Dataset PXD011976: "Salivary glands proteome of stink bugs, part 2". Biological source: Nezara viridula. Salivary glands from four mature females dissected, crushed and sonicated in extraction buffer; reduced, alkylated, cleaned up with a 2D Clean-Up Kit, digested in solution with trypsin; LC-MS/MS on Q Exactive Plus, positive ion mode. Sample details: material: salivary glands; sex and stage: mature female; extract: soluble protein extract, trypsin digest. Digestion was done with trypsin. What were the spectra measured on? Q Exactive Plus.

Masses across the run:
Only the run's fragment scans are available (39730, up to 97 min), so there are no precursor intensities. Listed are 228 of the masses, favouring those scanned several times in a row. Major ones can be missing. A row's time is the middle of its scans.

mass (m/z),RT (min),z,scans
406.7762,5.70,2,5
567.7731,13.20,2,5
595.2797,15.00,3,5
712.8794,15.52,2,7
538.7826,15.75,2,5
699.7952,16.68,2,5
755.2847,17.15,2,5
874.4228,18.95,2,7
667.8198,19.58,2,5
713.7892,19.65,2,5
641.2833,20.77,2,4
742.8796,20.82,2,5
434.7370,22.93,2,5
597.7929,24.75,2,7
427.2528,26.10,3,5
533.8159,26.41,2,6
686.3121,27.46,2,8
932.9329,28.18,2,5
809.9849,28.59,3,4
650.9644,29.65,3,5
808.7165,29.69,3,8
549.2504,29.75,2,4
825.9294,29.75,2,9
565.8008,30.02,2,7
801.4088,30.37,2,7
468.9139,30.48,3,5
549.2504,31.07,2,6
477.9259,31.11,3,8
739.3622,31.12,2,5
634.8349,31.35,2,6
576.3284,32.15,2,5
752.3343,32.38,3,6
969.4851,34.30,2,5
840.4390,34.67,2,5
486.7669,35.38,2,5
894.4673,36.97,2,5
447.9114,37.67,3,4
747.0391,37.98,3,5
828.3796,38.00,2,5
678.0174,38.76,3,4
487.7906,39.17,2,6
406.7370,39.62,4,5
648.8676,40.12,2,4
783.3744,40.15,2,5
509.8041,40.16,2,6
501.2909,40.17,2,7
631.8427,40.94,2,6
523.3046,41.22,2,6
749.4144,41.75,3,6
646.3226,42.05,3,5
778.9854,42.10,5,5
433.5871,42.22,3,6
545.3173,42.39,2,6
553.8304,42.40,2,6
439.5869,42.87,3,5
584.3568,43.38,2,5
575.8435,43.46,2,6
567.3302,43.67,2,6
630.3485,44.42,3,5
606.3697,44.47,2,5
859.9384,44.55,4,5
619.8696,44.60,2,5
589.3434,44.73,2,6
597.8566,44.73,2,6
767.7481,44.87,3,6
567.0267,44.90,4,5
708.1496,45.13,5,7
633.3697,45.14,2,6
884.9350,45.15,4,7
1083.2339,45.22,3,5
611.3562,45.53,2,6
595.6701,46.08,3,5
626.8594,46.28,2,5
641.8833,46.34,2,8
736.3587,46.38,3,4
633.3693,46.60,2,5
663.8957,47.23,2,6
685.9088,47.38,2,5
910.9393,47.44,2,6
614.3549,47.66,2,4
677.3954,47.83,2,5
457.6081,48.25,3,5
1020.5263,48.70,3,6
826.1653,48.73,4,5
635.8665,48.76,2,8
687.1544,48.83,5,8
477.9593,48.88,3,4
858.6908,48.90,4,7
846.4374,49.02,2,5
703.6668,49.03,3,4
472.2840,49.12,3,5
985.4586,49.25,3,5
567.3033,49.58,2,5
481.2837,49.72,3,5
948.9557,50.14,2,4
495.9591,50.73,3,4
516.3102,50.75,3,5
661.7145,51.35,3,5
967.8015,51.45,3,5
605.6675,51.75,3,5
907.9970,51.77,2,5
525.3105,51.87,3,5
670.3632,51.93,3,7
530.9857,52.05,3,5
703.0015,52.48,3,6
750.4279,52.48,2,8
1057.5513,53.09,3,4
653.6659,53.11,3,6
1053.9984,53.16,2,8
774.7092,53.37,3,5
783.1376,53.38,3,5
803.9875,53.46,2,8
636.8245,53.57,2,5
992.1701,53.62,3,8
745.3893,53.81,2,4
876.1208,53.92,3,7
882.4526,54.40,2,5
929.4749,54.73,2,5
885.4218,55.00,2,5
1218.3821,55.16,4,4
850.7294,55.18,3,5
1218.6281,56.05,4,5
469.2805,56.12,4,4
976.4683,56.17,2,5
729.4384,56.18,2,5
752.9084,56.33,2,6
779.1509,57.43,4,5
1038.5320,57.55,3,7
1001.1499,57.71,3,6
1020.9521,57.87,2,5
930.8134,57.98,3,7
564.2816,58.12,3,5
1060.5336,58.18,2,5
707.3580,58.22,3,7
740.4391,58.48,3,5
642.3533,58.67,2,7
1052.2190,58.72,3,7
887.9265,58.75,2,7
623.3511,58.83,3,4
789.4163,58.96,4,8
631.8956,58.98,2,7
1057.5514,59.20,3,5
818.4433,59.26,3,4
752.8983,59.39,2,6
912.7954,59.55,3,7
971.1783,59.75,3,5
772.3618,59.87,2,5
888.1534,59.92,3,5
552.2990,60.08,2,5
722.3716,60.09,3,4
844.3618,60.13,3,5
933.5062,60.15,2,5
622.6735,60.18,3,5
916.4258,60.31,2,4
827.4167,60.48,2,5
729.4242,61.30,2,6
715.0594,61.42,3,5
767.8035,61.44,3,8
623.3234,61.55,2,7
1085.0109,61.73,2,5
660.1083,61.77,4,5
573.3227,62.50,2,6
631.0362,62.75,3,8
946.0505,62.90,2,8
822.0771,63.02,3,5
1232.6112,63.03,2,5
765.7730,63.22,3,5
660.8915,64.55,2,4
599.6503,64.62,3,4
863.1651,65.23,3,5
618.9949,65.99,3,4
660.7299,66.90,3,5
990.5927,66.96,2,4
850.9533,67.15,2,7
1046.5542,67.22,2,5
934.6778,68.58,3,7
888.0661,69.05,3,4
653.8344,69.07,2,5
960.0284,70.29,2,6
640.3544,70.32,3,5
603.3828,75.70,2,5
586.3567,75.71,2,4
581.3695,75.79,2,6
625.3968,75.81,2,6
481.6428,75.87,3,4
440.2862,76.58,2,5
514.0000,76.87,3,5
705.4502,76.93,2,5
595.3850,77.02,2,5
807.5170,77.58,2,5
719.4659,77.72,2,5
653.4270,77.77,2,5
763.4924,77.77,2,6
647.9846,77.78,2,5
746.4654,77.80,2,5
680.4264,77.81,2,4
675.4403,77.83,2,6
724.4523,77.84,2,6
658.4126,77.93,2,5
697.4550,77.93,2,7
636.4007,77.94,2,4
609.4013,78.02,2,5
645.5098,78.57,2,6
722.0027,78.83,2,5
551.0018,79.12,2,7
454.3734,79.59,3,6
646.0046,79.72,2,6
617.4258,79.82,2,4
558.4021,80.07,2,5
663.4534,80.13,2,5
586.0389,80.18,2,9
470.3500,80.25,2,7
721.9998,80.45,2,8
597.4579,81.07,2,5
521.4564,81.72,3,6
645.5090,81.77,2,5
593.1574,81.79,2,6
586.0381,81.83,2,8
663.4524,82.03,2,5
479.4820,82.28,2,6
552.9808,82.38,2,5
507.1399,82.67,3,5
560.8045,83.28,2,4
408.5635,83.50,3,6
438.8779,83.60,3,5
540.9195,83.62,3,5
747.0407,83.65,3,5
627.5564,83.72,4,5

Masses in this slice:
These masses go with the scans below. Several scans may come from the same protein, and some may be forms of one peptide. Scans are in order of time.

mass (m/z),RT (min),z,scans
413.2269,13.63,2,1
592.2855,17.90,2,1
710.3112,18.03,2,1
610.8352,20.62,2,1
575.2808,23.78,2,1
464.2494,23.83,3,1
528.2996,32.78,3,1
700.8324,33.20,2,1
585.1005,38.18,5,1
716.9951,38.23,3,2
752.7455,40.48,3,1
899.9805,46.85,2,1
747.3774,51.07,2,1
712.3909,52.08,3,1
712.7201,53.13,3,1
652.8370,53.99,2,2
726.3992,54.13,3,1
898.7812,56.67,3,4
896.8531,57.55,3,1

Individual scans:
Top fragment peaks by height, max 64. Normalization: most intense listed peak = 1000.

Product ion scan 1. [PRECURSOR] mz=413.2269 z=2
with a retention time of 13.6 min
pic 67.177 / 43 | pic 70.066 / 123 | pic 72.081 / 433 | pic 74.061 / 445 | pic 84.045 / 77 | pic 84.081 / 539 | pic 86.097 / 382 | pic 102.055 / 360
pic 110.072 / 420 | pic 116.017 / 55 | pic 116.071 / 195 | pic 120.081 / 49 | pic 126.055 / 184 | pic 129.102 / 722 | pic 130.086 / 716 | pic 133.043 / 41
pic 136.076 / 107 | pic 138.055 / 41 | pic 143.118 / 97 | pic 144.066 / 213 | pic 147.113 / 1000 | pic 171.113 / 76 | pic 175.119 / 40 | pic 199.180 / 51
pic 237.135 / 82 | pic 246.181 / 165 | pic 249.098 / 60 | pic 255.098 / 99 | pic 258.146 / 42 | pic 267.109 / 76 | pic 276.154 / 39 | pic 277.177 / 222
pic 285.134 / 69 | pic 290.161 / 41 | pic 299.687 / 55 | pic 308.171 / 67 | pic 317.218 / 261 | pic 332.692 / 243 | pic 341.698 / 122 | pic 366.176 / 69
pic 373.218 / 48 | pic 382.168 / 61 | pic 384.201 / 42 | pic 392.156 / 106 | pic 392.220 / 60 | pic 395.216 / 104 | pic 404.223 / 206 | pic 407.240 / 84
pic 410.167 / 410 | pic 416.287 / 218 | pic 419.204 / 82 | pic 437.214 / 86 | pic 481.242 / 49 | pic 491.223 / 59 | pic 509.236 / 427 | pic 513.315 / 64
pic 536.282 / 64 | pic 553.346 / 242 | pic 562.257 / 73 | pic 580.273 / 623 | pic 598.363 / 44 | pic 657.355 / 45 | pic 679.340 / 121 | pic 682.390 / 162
What it could be:
  (+42.01)-TEHVAVK	high, 99%
Assignments: y(1) (147.113); y(2) (246.181); y(3) (317.218); y(4) (416.287); y(5) (553.346); y(5)^2+ (277.177); y(6) (682.390); y(6)^2+ (341.698); b(1) (144.066); b(3) (410.167); b(4) (509.236); b(5) (580.273); b(6) (679.340); y(1)-H2O (129.102); y(1)-NH3 (130.086); y(6)-H2O^2+ (332.692); b(2)-H2O (255.098); b(3)-H2O (392.156); b(4)-H2O (491.223); b(5)-H2O (562.257); a(1) (116.071); a(3) (382.168); a(4) (481.242); precursor-H2O^2+ (404.223); VA-CO internal (143.118); VA internal (171.113); HV internal (237.135); EH-H2O internal (249.098); EH internal (267.109); HVA internal (308.171); EHV internal (366.176); HVAV internal (407.240); EHVA internal (437.214); imm. V (72.081); imm. T (74.061); imm. E-H2O (84.045); imm. K-NH3 (84.081); imm. E (102.055); imm. H (110.072)

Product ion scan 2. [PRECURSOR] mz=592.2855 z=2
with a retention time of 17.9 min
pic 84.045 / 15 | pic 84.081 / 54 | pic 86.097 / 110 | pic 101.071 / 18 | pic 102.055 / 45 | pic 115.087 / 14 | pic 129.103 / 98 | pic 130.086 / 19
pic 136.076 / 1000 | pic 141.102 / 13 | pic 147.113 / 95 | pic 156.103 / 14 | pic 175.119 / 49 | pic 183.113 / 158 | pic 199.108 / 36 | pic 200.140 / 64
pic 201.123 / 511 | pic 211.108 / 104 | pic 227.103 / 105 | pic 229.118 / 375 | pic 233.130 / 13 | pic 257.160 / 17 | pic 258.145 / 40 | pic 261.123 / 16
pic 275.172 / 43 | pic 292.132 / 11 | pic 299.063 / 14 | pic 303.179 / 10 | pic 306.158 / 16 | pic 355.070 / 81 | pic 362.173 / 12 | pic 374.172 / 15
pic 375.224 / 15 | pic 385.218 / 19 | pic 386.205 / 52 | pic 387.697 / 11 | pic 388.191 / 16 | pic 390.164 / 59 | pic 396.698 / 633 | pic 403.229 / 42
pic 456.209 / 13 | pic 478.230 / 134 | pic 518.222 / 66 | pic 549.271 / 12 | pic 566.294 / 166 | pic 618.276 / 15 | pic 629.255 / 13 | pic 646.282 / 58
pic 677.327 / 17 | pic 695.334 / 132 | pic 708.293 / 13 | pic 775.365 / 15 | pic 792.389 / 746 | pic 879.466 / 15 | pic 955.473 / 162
What it could be:
  EVYPEYQQK	high, 99%
Assignments: y(1) (147.113); y(2) (275.172); y(3) (403.229); y(4) (566.294); y(5) (695.334); y(6) (792.389); y(6)^2+ (396.698); y(7)^2+ (478.230); b(2) (229.118); b(5) (618.276); y(1)-H2O (129.103); y(1)-NH3 (130.086); y(2)-H2O (257.160); y(2)-NH3 (258.145); y(3)-H2O (385.218); y(3)-NH3 (386.205); y(4)-NH3 (549.271); y(5)-H2O (677.327); y(6)-NH3 (775.365); y(6)-H2O^2+ (387.697); b(2)-H2O (211.108); b(3)-H2O (374.172); a(1) (102.055); a(2) (201.123); PE-CO internal (199.108); PE internal (227.103); YP-CO internal (233.130); YP internal (261.123); YQ internal (292.132); YPE internal (390.164); PEYQ internal (518.222); PEYQQ internal (646.282); imm. E-H2O (84.045); imm. K-NH3 (84.081); imm. Q (101.071); imm. Y (136.076)

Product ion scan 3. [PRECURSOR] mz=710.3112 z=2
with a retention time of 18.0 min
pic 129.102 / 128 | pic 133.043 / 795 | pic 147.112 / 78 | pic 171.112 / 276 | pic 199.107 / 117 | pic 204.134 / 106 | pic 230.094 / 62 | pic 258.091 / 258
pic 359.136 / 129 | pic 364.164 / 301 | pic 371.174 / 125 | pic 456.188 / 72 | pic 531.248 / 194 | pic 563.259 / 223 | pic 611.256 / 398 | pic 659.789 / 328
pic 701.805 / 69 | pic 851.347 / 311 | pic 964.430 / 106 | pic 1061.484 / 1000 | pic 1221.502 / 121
What it could be:
  TPC(+57.02)PLC(+57.02)QAQC(+57.02)GK	high, 99%
Assignments: y(1) (147.112); y(2) (204.134); y(3) (364.164); y(5) (563.259); y(7) (851.347); y(8) (964.430); y(9) (1061.484); y(9)^2+ (531.248); y(10) (1221.502); y(10)^2+ (611.256); y(11)^2+ (659.789); b(2) (199.107); b(3) (359.136); b(4) (456.188); y(1)-H2O (129.102); a(2) (171.112); precursor-NH3^2+ (701.805); PC(+57.02)-CO internal (230.094); PC(+57.02) internal (258.091); C(+57.02)PL internal (371.174); imm. C(cam) (133.043)

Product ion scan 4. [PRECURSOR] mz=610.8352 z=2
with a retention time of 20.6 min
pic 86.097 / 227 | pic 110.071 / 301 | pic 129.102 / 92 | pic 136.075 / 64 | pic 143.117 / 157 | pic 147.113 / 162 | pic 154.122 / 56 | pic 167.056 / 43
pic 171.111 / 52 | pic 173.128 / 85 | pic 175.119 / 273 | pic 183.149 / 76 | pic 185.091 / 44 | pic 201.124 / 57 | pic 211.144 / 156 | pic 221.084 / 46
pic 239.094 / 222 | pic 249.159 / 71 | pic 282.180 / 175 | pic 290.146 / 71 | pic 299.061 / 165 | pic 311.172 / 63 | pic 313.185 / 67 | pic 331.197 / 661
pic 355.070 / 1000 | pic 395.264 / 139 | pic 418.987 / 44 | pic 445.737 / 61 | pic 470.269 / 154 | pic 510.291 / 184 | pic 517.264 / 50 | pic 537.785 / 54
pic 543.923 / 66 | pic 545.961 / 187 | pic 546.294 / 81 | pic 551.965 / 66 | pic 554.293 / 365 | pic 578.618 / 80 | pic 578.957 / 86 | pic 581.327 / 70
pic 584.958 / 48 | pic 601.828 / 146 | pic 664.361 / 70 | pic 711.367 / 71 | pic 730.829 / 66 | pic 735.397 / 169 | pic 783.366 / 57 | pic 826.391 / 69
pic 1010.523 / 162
What it could be: no confident match

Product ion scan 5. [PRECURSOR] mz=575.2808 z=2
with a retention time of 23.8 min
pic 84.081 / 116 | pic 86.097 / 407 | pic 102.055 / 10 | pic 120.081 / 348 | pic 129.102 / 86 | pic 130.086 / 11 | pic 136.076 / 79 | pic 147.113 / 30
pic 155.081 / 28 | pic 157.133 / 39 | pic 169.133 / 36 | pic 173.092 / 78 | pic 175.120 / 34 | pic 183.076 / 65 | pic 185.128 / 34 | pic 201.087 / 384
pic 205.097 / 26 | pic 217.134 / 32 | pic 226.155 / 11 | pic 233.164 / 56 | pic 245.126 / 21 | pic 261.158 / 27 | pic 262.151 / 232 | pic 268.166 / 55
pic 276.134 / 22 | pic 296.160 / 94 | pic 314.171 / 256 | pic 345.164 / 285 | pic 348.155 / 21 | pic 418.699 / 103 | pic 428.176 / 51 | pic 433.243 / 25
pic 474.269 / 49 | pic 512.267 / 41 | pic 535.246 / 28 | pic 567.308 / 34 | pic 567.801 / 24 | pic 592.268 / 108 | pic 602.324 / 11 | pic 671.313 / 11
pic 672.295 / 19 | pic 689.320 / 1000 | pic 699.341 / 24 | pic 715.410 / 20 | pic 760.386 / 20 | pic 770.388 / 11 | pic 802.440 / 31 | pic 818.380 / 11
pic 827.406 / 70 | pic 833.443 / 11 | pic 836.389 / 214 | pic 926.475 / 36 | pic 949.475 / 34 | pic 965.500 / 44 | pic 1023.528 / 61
What it could be:
  EAIFPGGTDSR	high, 99%
Assignments: y(1) (175.120); y(2) (262.151); y(5) (535.246); y(6) (592.268); y(7) (689.320); y(7)^2+ (345.164); y(8) (836.389); y(8)^2+ (418.699); y(9) (949.475); b(2) (201.087); b(3) (314.171); y(2)-NH3 (245.126); y(7)-H2O (671.313); y(7)-NH3 (672.295); y(8)-H2O (818.380); b(2)-H2O (183.076); b(3)-H2O (296.160); a(1) (102.055); a(2) (173.092); PG internal (155.081); AI-CO internal (157.133); AI internal (185.128); IF-CO internal (233.164); IF internal (261.158); PGGTD internal (428.176); imm. L/I (86.097); imm. F (120.081)

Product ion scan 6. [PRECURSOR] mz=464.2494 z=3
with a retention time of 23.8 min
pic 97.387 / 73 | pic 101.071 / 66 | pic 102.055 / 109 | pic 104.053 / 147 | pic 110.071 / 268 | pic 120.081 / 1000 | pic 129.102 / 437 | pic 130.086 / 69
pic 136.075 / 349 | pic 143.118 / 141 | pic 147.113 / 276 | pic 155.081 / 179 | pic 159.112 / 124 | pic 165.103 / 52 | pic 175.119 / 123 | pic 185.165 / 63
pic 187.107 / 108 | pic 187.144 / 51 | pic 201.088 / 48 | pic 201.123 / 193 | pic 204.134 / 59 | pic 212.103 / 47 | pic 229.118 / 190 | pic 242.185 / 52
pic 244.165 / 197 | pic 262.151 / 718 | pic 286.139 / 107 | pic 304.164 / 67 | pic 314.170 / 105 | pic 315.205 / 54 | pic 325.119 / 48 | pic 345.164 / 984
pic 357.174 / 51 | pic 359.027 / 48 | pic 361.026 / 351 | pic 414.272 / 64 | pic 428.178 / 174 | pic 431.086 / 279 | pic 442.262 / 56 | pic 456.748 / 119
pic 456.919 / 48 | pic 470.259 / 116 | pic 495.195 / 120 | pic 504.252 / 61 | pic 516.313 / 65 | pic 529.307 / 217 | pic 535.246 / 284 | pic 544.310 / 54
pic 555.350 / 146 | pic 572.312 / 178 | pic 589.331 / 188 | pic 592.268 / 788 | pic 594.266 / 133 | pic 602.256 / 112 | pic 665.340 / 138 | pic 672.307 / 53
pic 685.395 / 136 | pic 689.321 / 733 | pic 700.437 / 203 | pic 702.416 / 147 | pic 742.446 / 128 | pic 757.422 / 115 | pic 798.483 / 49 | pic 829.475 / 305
Compared with scan 5, the neutral mass is about 241.18 Da heavier. The peaks in common include that scan's y(1), y(2), y(5), y(6), y(7) and y(7)^2+. Moved by the same mass: that scan's b(2) to 442.262 (b(4) here), b(3) to 555.350 (b(5) here).
What it could be:
  LKEAIFPGGTDSR	high, 99%
Assignments: y(1) (175.119); y(2) (262.151); y(5) (535.246); y(6) (592.268); y(7) (689.321); y(7)^2+ (345.164); b(2) (242.185); b(4) (442.262); b(5) (555.350); b(6) (702.416); b(6)-NH3 (685.395); a(4) (414.272); PG internal (155.081); EA internal (201.088); PGG internal (212.103); EAI internal (314.170); PGGTD internal (428.178); imm. E (102.055); imm. F (120.081)
Another precursor seems to contribute: HDNQVLISVNPR [z=3] - b(4) (495.195); y(5) (572.312); b(5) (594.266); y(7) (798.483)

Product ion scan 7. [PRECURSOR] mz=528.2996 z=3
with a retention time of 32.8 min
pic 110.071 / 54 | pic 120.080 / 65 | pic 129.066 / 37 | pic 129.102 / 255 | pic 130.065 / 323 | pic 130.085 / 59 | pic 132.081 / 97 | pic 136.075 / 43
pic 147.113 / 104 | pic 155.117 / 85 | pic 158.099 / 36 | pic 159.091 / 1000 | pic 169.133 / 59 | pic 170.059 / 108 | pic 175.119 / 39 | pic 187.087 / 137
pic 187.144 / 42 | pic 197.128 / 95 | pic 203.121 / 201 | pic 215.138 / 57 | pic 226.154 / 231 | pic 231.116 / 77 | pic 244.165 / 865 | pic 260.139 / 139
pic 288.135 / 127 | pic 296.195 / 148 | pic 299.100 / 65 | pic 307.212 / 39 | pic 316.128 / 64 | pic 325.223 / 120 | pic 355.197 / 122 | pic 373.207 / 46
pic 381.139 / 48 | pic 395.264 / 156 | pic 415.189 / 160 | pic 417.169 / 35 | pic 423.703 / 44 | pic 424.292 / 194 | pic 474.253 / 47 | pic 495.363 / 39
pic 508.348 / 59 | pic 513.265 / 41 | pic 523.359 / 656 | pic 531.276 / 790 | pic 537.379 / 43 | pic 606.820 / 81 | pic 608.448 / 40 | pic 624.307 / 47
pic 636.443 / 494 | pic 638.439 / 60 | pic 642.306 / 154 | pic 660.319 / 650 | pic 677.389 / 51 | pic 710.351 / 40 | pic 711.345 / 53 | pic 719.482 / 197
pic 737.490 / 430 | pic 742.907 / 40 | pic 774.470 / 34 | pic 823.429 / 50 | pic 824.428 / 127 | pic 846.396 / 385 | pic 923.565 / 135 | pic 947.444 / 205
What it could be:
  KPVVVITWEGTEPK	high, 99%
Assignments: y(1) (147.113); y(2) (244.165); y(3) (373.207); y(4) (474.253); y(5) (531.276); y(6) (660.319); y(7) (846.396); y(7)^2+ (423.703); y(8) (947.444); b(2) (226.154); b(3) (325.223); b(4) (424.292); b(5) (523.359); b(6) (636.443); b(7) (737.490); b(8) (923.565); y(1)-H2O (129.102); y(1)-NH3 (130.085); y(3)-H2O (355.197); y(5)-H2O (513.265); y(6)-H2O (642.306); y(7)-NH3^2+ (415.189); b(3)-H2O (307.212); b(7)-H2O (719.482); a(5) (495.363); a(6) (608.448); PV-CO internal (169.133); IT-CO internal (187.144); PV internal (197.128); IT internal (215.138); TW-CO internal (260.139); TW internal (288.135); PVV internal (296.195); WE internal (316.128); PVVV internal (395.264); PVVVI internal (508.348); imm. W (159.091)

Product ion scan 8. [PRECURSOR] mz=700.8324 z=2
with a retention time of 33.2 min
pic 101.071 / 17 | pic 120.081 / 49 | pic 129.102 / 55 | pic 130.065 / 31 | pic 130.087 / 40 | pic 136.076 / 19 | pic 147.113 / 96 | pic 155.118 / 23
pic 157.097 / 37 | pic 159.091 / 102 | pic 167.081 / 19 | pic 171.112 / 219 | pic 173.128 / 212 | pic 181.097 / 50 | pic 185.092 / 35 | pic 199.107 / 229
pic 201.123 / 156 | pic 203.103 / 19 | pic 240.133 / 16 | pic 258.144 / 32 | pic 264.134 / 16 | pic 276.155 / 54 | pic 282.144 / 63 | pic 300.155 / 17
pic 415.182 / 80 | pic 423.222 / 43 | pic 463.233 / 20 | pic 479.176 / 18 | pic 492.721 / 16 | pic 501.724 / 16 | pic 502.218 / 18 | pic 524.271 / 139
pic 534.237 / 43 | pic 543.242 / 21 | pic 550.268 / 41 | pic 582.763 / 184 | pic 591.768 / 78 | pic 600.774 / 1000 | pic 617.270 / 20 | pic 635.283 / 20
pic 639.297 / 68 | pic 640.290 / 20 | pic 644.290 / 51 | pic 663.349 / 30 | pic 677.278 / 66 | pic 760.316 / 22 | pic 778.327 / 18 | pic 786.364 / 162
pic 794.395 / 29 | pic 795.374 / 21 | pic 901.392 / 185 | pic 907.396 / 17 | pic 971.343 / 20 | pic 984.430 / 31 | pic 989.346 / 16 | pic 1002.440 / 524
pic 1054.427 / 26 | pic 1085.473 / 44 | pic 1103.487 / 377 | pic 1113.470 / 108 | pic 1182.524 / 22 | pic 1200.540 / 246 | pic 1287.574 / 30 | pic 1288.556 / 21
What it could be:
  LSPTTDFDTFEK	high, 99%
Assignments: y(1) (147.113); y(2) (276.155); y(3) (423.222); y(4) (524.271); y(5) (639.297); y(6) (786.364); y(7) (901.392); y(8) (1002.440); y(8)^2+ (501.724); y(9) (1103.487); y(10) (1200.540); y(10)^2+ (600.774); y(11) (1287.574); y(11)^2+ (644.290); b(2) (201.123); y(1)-H2O (129.102); y(1)-NH3 (130.087); y(2)-H2O (258.144); y(8)-H2O (984.430); y(8)-H2O^2+ (492.721); y(9)-H2O (1085.473); y(9)-H2O^2+ (543.242); y(10)-H2O (1182.524); y(10)-H2O^2+ (591.768); y(11)-H2O^2+ (635.283); a(2) (173.128); SP-CO internal (157.097); SP-H2O internal (167.081); PT-CO internal (171.112); PT-H2O internal (181.097); SP internal (185.092); PT internal (199.107); TT internal (203.103); PTT-H2O internal (282.144); PTT internal (300.155); PTTD internal (415.182); TDFD internal (479.176); PTTDFD internal (677.278); imm. F (120.081)

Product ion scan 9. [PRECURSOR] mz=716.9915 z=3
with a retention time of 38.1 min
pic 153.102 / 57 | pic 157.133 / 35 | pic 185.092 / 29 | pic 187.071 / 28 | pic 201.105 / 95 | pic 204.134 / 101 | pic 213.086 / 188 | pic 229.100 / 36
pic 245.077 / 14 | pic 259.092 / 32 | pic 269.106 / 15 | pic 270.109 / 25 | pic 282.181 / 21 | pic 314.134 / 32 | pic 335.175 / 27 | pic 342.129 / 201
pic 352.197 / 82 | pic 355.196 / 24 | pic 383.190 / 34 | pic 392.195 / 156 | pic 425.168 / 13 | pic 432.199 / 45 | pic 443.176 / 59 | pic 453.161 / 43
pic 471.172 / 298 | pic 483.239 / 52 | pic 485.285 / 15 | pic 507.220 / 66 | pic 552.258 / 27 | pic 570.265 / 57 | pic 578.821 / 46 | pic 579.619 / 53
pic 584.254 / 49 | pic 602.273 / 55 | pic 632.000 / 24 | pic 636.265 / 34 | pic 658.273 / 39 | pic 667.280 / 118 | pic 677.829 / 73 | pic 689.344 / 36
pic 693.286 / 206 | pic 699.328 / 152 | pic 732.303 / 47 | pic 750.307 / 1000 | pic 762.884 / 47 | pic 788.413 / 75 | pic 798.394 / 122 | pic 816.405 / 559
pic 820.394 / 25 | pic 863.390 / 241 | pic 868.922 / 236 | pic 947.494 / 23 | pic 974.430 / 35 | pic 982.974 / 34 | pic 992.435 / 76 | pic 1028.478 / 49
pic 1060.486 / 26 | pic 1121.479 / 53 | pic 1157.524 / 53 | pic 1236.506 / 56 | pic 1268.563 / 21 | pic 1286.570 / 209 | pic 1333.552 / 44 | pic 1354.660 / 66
What it could be:
  TIHMSFVPDEEIGGEDGMGK	high, 99%
Assignments: y(2) (204.134); y(3) (335.175); y(4) (392.195); y(5) (507.220); y(6) (636.265); y(7) (693.286); y(8) (750.307); y(9) (863.390); y(9)^2+ (432.199); y(10) (992.435); y(11) (1121.479); y(12) (1236.506); y(13) (1333.552); y(13)^2+ (667.280); b(3) (352.197); b(4) (483.239); b(5) (570.265); b(7) (816.405); b(9) (1028.478); b(10) (1157.524); b(11) (1286.570); y(8)-H2O (732.303); y(10)-H2O (974.430); y(13)-H2O^2+ (658.273); b(5)-H2O (552.258); b(6)-H2O (699.328); b(7)-H2O (798.394); b(11)-H2O (1268.563); a(7) (788.413); PD-CO internal (185.092); GE internal (187.071); PD internal (213.086); DE internal (245.077); EE internal (259.092); HM internal (269.106); PDE internal (342.129); PDEE internal (471.172); PDEEI internal (584.254)

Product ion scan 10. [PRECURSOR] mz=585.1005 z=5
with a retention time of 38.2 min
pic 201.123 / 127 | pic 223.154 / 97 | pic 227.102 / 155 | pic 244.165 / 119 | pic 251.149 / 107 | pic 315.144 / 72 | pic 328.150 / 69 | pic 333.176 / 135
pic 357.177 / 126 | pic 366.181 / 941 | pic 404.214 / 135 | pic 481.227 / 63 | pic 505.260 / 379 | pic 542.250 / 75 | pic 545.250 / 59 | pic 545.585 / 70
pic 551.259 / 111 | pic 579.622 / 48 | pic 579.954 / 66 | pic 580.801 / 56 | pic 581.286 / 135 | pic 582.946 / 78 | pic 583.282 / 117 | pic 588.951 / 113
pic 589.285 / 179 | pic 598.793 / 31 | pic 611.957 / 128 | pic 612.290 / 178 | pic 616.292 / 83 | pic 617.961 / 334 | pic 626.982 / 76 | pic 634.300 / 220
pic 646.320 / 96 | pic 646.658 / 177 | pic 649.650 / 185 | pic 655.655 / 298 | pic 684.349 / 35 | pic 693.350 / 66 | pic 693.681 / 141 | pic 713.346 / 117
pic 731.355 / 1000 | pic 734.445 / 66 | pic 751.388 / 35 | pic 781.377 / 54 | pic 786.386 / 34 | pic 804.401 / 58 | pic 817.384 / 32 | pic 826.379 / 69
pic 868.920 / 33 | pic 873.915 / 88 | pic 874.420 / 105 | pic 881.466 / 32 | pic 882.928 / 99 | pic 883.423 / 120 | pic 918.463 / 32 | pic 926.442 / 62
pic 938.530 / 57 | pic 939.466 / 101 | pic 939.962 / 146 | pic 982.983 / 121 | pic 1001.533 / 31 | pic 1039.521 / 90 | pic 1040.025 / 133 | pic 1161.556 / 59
What it could be:
  SIWQVHIHC(+57.02)PGTPGHGSLLLPETAGEK	high, 99%
Assignments: y(3) (333.176); y(4) (404.214); y(5) (505.260); y(6) (634.300); y(7) (731.355); y(7)^2+ (366.181); b(2) (201.123); b(6) (751.388); b(8) (1001.533); b(9) (1161.556); b(9)^2+ (581.286); b(16)^2+ (882.928); b(16)^3+ (588.951); b(17)^2+ (926.442); b(17)^3+ (617.961); b(18)^2+ (982.983); b(18)^3+ (655.655); b(19)^2+ (1039.521); b(19)^3+ (693.350); y(6)-H2O (616.292); y(7)-H2O (713.346); y(7)-H2O^2+ (357.177); b(16)-H2O^2+ (873.915); HI-CO internal (223.154); PE internal (227.102); HI internal (251.149); WQ internal (315.144); PET internal (328.150); b(16)^3+ M+1 (589.285); b(19)^3+ M+1 (693.681); b(16)-H2O^2+ M+1 (874.420); b(16)^2+ M+1 (883.423); b(19)^2+ M+1 (1040.025)

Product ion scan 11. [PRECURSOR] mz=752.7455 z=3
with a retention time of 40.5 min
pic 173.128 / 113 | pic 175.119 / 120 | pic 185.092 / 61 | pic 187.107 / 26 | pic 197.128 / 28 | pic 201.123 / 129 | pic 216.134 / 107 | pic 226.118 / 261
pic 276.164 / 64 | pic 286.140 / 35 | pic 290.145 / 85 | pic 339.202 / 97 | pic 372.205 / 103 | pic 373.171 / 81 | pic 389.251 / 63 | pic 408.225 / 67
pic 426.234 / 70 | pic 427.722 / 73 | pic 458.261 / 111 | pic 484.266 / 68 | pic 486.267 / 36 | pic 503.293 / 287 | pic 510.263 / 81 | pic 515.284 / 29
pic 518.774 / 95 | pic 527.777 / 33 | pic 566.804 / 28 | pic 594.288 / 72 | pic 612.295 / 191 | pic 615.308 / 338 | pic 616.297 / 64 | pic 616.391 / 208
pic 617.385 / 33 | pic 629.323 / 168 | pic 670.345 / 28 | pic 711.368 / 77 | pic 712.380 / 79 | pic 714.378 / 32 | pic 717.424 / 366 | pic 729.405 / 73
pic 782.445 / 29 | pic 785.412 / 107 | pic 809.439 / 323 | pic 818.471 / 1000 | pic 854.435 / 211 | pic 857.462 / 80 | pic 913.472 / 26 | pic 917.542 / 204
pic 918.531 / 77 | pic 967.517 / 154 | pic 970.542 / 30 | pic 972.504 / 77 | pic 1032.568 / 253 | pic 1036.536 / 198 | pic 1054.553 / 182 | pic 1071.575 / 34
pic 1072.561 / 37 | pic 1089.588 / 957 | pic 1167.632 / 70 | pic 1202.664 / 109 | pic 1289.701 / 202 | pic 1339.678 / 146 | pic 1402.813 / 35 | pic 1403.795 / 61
What it could be:
  SKLEGNPQLSIGDVTTINLTR	high, 99%
Assignments: y(1) (175.119); y(2) (276.164); y(3) (389.251); y(4) (503.293); y(6) (717.424); y(7) (818.471); y(8) (917.542); y(9) (1032.568); y(10) (1089.588); y(11) (1202.664); y(12) (1289.701); b(2) (216.134); b(4) (458.261); b(5) (515.284); b(6) (629.323); b(8) (854.435); b(8)^2+ (427.722); b(9) (967.517); b(9)^2+ (484.266); b(10) (1054.553); b(10)^2+ (527.777); b(11) (1167.632); b(13) (1339.678); b(13)^2+ (670.345); y(4)-NH3 (486.267); y(10)-H2O (1071.575); y(10)-NH3 (1072.561); b(6)-NH3 (612.295); b(10)-H2O (1036.536); b(10)-H2O^2+ (518.774); b(14)-NH3^2+ (711.368); LS-CO internal (173.128); LS internal (201.123); PQ internal (226.118); IGD internal (286.140); PQL internal (339.202); SIGD internal (373.171); PQLS internal (426.234)

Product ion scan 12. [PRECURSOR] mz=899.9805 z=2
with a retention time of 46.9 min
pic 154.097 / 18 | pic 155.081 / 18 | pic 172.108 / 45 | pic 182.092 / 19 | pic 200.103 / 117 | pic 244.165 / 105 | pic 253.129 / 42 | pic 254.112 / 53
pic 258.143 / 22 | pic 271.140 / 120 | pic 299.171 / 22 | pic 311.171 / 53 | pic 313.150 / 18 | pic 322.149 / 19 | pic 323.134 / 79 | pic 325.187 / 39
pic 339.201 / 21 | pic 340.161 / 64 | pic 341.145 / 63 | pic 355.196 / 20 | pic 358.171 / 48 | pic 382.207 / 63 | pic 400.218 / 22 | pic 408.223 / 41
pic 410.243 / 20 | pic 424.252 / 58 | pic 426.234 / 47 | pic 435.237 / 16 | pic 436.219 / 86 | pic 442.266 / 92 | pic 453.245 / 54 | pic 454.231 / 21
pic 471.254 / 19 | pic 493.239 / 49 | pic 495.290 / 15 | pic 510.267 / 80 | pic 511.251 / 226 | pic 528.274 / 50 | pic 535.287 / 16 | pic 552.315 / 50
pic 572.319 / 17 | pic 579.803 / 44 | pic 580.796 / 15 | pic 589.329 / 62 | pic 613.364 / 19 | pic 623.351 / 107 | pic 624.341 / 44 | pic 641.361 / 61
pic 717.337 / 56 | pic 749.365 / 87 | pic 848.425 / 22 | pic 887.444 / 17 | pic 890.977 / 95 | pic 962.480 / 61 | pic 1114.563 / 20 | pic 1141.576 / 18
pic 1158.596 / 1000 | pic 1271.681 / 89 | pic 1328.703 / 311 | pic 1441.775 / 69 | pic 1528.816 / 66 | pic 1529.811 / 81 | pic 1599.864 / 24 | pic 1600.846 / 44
What it could be:
  QAASLGLPVNVC(+57.02)FPTPK	high, 99%
Assignments: y(2) (244.165); y(4) (442.266); y(5) (589.329); y(6) (749.365); y(7) (848.425); y(8) (962.480); y(10) (1158.596); y(10)^2+ (579.803); y(11) (1271.681); y(12) (1328.703); y(13) (1441.775); y(14) (1528.816); y(15) (1599.864); b(2) (200.103); b(3) (271.140); b(4) (358.171); b(5) (471.254); b(6) (528.274); b(7) (641.361); y(4)-H2O (424.252); y(10)-NH3 (1141.576); b(2)-H2O (182.092); b(3)-H2O (253.129); b(3)-NH3 (254.112); b(4)-H2O (340.161); b(4)-NH3 (341.145); b(5)-H2O (453.245); b(5)-NH3 (454.231); b(6)-H2O (510.267); b(6)-NH3 (511.251); b(7)-H2O (623.351); b(7)-NH3 (624.341); a(2) (172.108); a(7) (613.364); precursor-H2O^2+ (890.977); SLG internal (258.143); PVN internal (311.171); PVNVC(+57.02)F internal (717.337); y(14) M+1 (1529.811)

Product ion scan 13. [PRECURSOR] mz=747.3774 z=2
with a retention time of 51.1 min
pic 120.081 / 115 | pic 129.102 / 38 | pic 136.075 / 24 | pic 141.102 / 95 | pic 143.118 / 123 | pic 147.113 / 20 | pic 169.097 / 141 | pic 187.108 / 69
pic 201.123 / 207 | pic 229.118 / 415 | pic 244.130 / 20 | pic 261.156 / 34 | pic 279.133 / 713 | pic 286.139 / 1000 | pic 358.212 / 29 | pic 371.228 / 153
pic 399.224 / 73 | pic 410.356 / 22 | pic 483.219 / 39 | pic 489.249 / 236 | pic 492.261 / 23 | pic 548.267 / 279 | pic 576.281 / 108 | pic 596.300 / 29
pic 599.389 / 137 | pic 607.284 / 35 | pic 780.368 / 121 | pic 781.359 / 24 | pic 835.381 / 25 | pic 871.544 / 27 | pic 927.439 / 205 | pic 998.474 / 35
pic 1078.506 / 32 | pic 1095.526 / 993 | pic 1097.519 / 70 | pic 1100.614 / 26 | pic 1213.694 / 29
What it could be:
  DLGIPAFGFSPMNK	high, 99%
Assignments: y(1) (147.113); y(2) (261.156); y(4) (489.249); y(5) (576.281); y(7) (780.368); y(8) (927.439); y(9) (998.474); y(10) (1095.526); y(10)^2+ (548.267); b(2) (229.118); b(3) (286.139); b(4) (399.224); y(1)-H2O (129.102); y(2)-NH3 (244.130); y(10)-NH3 (1078.506); y(11)-NH3^2+ (596.300); a(2) (201.123); a(4) (371.228); PA-CO internal (141.102); PA internal (169.097); PAFGFS internal (607.284); imm. F (120.081)

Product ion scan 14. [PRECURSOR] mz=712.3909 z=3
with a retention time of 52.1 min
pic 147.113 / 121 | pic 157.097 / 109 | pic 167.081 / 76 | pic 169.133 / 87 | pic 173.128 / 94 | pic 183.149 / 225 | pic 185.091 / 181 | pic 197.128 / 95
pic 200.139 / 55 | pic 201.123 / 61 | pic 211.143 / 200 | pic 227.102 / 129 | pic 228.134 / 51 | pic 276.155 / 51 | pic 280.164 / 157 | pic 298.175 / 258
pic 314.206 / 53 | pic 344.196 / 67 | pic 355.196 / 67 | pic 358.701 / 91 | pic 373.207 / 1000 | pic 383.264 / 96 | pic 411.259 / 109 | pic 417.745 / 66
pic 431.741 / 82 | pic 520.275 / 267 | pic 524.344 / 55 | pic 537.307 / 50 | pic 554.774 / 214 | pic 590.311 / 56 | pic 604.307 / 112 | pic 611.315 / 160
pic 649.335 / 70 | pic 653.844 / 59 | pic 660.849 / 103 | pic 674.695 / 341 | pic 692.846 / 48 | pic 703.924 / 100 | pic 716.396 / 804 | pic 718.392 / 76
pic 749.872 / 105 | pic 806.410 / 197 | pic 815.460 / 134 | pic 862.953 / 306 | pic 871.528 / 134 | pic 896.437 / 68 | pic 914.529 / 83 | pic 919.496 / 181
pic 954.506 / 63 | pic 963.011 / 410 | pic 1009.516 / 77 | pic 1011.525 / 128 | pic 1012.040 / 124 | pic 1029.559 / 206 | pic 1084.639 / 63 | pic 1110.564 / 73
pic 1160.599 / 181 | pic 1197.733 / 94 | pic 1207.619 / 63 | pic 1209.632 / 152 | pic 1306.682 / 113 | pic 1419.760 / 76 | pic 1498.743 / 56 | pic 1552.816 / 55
What it could be:
  LPSILLNSHMDVVPVFPEK	high, 99%
Assignments: y(1) (147.113); y(2) (276.155); y(3) (373.207); y(4) (520.275); y(6) (716.396); y(6)^2+ (358.701); y(7) (815.460); y(8) (914.529); y(9) (1029.559); y(10) (1160.599); y(11)^2+ (649.335); y(12)^2+ (692.846); y(13) (1498.743); y(13)^2+ (749.872); y(14)^2+ (806.410); y(15)^2+ (862.953); y(16)^2+ (919.496); y(17)^2+ (963.011); y(18)^3+ (674.695); b(2) (211.143); b(3) (298.175); b(4) (411.259); b(5) (524.344); b(11)^2+ (611.315); b(12)^2+ (660.849); b(13) (1419.760); y(3)-H2O (355.196); y(17)-NH3^2+ (954.506); b(3)-H2O (280.164); a(2) (183.149); a(4) (383.264); PS-CO internal (157.097); PS-H2O internal (167.081); VP-CO internal (169.133); SI-CO internal (173.128); PS internal (185.091); VP internal (197.128); LN-CO internal (200.139); SI internal (201.123); PE internal (227.102); LN internal (228.134); SIL internal (314.206); PVF internal (344.196)

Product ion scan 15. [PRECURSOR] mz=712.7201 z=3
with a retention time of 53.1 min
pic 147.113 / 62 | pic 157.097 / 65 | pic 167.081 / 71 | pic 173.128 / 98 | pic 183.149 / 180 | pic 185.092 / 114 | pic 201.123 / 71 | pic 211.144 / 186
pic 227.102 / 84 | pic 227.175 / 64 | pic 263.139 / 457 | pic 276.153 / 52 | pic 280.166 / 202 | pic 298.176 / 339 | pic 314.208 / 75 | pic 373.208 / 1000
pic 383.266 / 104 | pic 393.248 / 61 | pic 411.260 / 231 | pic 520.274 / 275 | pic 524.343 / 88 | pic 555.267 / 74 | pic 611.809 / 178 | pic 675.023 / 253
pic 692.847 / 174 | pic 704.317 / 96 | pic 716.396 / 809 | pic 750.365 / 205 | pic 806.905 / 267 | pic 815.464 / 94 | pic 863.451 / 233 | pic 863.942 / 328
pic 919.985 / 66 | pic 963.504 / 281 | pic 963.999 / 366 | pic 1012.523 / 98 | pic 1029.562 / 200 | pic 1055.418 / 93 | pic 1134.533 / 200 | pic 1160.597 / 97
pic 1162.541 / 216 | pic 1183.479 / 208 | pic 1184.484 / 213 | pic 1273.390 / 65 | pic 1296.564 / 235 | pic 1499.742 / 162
Compared with scan 14, this peptide measures about 0.99 Da heavier. Recurring here: scan 14's y(2), y(3), y(4), y(6), y(7), y(9), y(10) and y(12)^2+. Moved by the same mass, divided by the ion's charge: that scan's b(11)^2+ to 611.809, y(13)^2+ to 750.365, y(14)^2+ to 806.905, y(15)^2+ to 863.451, y(16)^2+ to 919.985.
What it could be:
  LPSILLN(+0.98)SHMDVVPVFPEK	high, 99%
Assignments: y(1) (147.113); y(2) (276.153); y(3) (373.208); y(4) (520.274); y(6) (716.396); y(7) (815.464); y(9) (1029.562); y(10) (1160.597); y(12)^2+ (692.847); y(13)^2+ (750.365); y(14)^2+ (806.905); y(15)^2+ (863.451); y(16)^2+ (919.985); y(17)^2+ (963.504); y(18)^3+ (675.023); b(2) (211.144); b(3) (298.176); b(4) (411.260); b(5) (524.343); b(11)^2+ (611.809); y(9)-NH3 (1012.523); b(3)-H2O (280.166); b(4)-H2O (393.248); a(2) (183.149); a(4) (383.266); PS-CO internal (157.097); PS-H2O internal (167.081); SI-CO internal (173.128); PS internal (185.092); SI internal (201.123); PE internal (227.102); IL internal (227.175); SIL internal (314.208); y(17)^2+ M+1 (963.999)

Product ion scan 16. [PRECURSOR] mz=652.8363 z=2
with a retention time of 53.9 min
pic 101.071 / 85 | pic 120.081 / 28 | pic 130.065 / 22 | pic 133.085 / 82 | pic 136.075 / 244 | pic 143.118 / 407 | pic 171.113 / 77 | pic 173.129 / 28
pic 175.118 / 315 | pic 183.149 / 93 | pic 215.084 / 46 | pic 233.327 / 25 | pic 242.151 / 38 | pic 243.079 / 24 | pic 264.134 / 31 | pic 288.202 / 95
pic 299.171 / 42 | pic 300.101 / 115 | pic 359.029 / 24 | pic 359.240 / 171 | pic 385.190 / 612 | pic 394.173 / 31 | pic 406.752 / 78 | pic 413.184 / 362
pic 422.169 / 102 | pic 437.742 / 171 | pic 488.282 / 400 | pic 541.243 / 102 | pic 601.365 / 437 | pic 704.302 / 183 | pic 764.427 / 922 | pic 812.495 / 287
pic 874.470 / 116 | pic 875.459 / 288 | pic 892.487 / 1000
What it could be:
  C(+39.99)VGIQYIEAIR	medium, 75%
Assignments: y(1) (175.118); y(2) (288.202); y(3) (359.240); y(4) (488.282); y(5) (601.365); y(6) (764.427); y(7) (892.487); b(2) (243.079); b(3) (300.101); b(4) (413.184); b(5) (541.243); b(6) (704.302); y(7)-H2O (874.470); y(7)-NH3 (875.459); y(7)-H2O^2+ (437.742); a(2) (215.084); a(4) (385.190); GI-CO internal (143.118); GI internal (171.113); IQ internal (242.151); GIQ internal (299.171); imm. Q (101.071); imm. Y (136.075)

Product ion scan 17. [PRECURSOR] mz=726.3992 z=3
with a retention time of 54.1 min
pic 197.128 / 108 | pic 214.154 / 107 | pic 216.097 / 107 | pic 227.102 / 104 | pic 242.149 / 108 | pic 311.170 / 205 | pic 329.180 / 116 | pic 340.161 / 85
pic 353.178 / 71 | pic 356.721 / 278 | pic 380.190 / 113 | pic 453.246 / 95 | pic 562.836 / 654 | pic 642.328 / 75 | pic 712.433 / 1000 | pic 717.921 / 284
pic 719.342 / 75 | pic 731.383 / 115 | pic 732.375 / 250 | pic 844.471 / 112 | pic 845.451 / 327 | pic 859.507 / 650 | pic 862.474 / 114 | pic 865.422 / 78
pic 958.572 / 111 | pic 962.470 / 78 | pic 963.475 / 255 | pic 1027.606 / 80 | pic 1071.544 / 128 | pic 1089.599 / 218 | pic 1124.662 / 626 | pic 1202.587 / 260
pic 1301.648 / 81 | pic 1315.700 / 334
What it could be:
  QLQLEHLPEMVFPQNILK	fairly high, 90%
Assignments: y(6) (712.433); y(6)^2+ (356.721); y(7) (859.507); y(8) (958.572); y(9) (1089.599); y(11) (1315.700); b(2) (242.149); b(7) (862.474); b(3)-NH3 (353.178); b(6)-H2O (731.383); b(6)-NH3 (732.375); b(7)-H2O (844.471); b(7)-NH3 (845.451); b(9)-NH3 (1071.544); b(10)-NH3 (1202.587); b(11)-NH3 (1301.648); a(2) (214.154); PE internal (227.102); PQN internal (340.161); LEH internal (380.190); PQNI internal (453.246)

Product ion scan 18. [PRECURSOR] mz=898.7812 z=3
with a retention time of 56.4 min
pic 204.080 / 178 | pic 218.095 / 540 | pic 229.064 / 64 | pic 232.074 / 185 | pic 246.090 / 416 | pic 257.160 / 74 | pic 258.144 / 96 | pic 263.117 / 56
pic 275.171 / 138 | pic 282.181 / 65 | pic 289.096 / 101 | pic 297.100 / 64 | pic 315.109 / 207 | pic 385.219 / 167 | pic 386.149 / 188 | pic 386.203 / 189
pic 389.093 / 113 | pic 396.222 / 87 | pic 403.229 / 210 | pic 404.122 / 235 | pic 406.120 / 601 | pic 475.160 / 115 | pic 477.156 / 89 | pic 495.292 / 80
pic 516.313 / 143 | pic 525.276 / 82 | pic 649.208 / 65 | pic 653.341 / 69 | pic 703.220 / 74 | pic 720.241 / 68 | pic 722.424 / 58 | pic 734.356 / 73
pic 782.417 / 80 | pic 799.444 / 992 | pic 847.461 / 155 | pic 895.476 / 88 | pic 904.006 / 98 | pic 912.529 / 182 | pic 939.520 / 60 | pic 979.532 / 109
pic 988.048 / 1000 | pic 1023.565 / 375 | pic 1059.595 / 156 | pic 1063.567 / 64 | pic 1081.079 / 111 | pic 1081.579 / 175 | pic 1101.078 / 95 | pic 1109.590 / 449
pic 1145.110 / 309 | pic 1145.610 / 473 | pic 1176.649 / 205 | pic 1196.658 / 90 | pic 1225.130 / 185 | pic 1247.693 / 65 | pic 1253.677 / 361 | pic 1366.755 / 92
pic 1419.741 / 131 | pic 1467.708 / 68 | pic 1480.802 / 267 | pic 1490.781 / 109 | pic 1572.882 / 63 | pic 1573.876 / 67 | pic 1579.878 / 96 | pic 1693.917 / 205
What it could be: unknown

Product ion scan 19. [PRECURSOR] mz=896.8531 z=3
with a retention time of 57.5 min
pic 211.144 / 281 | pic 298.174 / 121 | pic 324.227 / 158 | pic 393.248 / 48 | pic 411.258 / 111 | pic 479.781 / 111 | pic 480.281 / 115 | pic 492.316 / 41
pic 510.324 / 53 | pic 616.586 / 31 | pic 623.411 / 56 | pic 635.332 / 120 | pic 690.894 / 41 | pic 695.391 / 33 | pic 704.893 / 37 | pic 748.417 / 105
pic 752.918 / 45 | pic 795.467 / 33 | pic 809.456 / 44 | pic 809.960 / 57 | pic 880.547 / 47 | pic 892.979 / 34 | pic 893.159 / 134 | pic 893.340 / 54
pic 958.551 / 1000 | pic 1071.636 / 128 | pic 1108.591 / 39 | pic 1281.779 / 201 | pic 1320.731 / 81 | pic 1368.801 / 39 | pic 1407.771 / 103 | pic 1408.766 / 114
What it could be:
  LPLSVIKEPDEVSPLLPLISSSINK	high, 99%
Assignments: y(6) (635.332); y(7) (748.417); y(9) (958.551); y(9)^2+ (479.781); y(10) (1071.636); y(12) (1281.779); y(13) (1368.801); b(2) (211.144); b(3) (324.227); b(4) (411.258); b(5) (510.324); b(6) (623.411); b(8) (880.547); b(12) (1320.731); b(13) (1407.771); b(14)^2+ (752.918); b(15)^2+ (809.456); b(4)-H2O (393.248); b(5)-H2O (492.316); b(13)-H2O^2+ (695.391); PLS internal (298.174); y(9)^2+ M+1 (480.281); b(15)^2+ M+1 (809.960); b(13) M+1 (1408.766)

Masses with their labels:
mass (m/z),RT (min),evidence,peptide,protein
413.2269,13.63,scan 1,(+42.01)-TEHVAVK,N-acyl-aliphatic-L-amino acid amidohydrolase (A0A9P0H5B7)
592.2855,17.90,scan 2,EVYPEYQQK,N-acyl-aliphatic-L-amino acid amidohydrolase (A0A9P0H5B7)
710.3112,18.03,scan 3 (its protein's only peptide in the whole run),TPC(+57.02)PLC(+57.02)QAQC(+57.02)GK,Phenoloxidase-activating factor 2 (A0A9P0HAF0) (rests on one peptide)
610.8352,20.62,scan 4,no label,-
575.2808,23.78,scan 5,EAIFPGGTDSR,N-acyl-aliphatic-L-amino acid amidohydrolase (A0A9P0H5B7)
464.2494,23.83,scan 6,LKEAIFPGGTDSR,N-acyl-aliphatic-L-amino acid amidohydrolase (A0A9P0H5B7)
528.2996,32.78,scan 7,KPVVVITWEGTEPK,N-acyl-aliphatic-L-amino acid amidohydrolase (A0A9P0H5B7)
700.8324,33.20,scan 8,LSPTTDFDTFEK,N-acyl-aliphatic-L-amino acid amidohydrolase (A0A9P0H5B7)
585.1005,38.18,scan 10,SIWQVHIHC(+57.02)PGTPGHGSLLLPETAGEK,N-acyl-aliphatic-L-amino acid amidohydrolase (A0A9P0H5B7)
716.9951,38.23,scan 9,TIHMSFVPDEEIGGEDGMGK,N-acyl-aliphatic-L-amino acid amidohydrolase (A0A9P0H5B7)
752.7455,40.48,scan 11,SKLEGNPQLSIGDVTTINLTR,N-acyl-aliphatic-L-amino acid amidohydrolase (A0A9P0H5B7)
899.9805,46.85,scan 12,QAASLGLPVNVC(+57.02)FPTPK,N-acyl-aliphatic-L-amino acid amidohydrolase (A0A9P0H5B7)
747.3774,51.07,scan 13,DLGIPAFGFSPMNK,N-acyl-aliphatic-L-amino acid amidohydrolase (A0A9P0H5B7)
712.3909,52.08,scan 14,LPSILLNSHMDVVPVFPEK,N-acyl-aliphatic-L-amino acid amidohydrolase (A0A9P0H5B7)
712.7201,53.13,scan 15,LPSILLN(+0.98)SHMDVVPVFPEK,N-acyl-aliphatic-L-amino acid amidohydrolase (A0A9P0H5B7)
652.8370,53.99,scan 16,C(+39.99)VGIQYIEAIR (uncertain),"N-acyl-aliphatic-L-amino acid amidohydrolase (A0A9P0H5B7), if the peptide is right"
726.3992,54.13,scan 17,QLQLEHLPEMVFPQNILK,TIP41-like protein (A0A9P0HDI0)
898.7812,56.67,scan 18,no label,-
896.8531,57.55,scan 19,LPLSVIKEPDEVSPLLPLISSSINK,TIP41-like protein (A0A9P0HDI0)

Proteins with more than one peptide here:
- Scans 1, 2, 5, 6, 7, 8, 9, 10, 11, 12, 13, 14 and 15: 12 peptides of N-acyl-aliphatic-L-amino acid amidohydrolase (NEZAVI_LOCUS5931, A0A9P0H5B7). These scans cover residues 2-8, 35-84, 132-151, 186-212, 229-249, 271-282, 294-302, 332-344 and 348-361 of its 395 residues. Scan 16 may belong here too.
- Scans 17 and 19: 2 peptides of TIP41-like protein (NEZAVI_LOCUS9305, A0A9P0HDI0). These scans cover residues 55-72 and 240-264 of its 270 residues.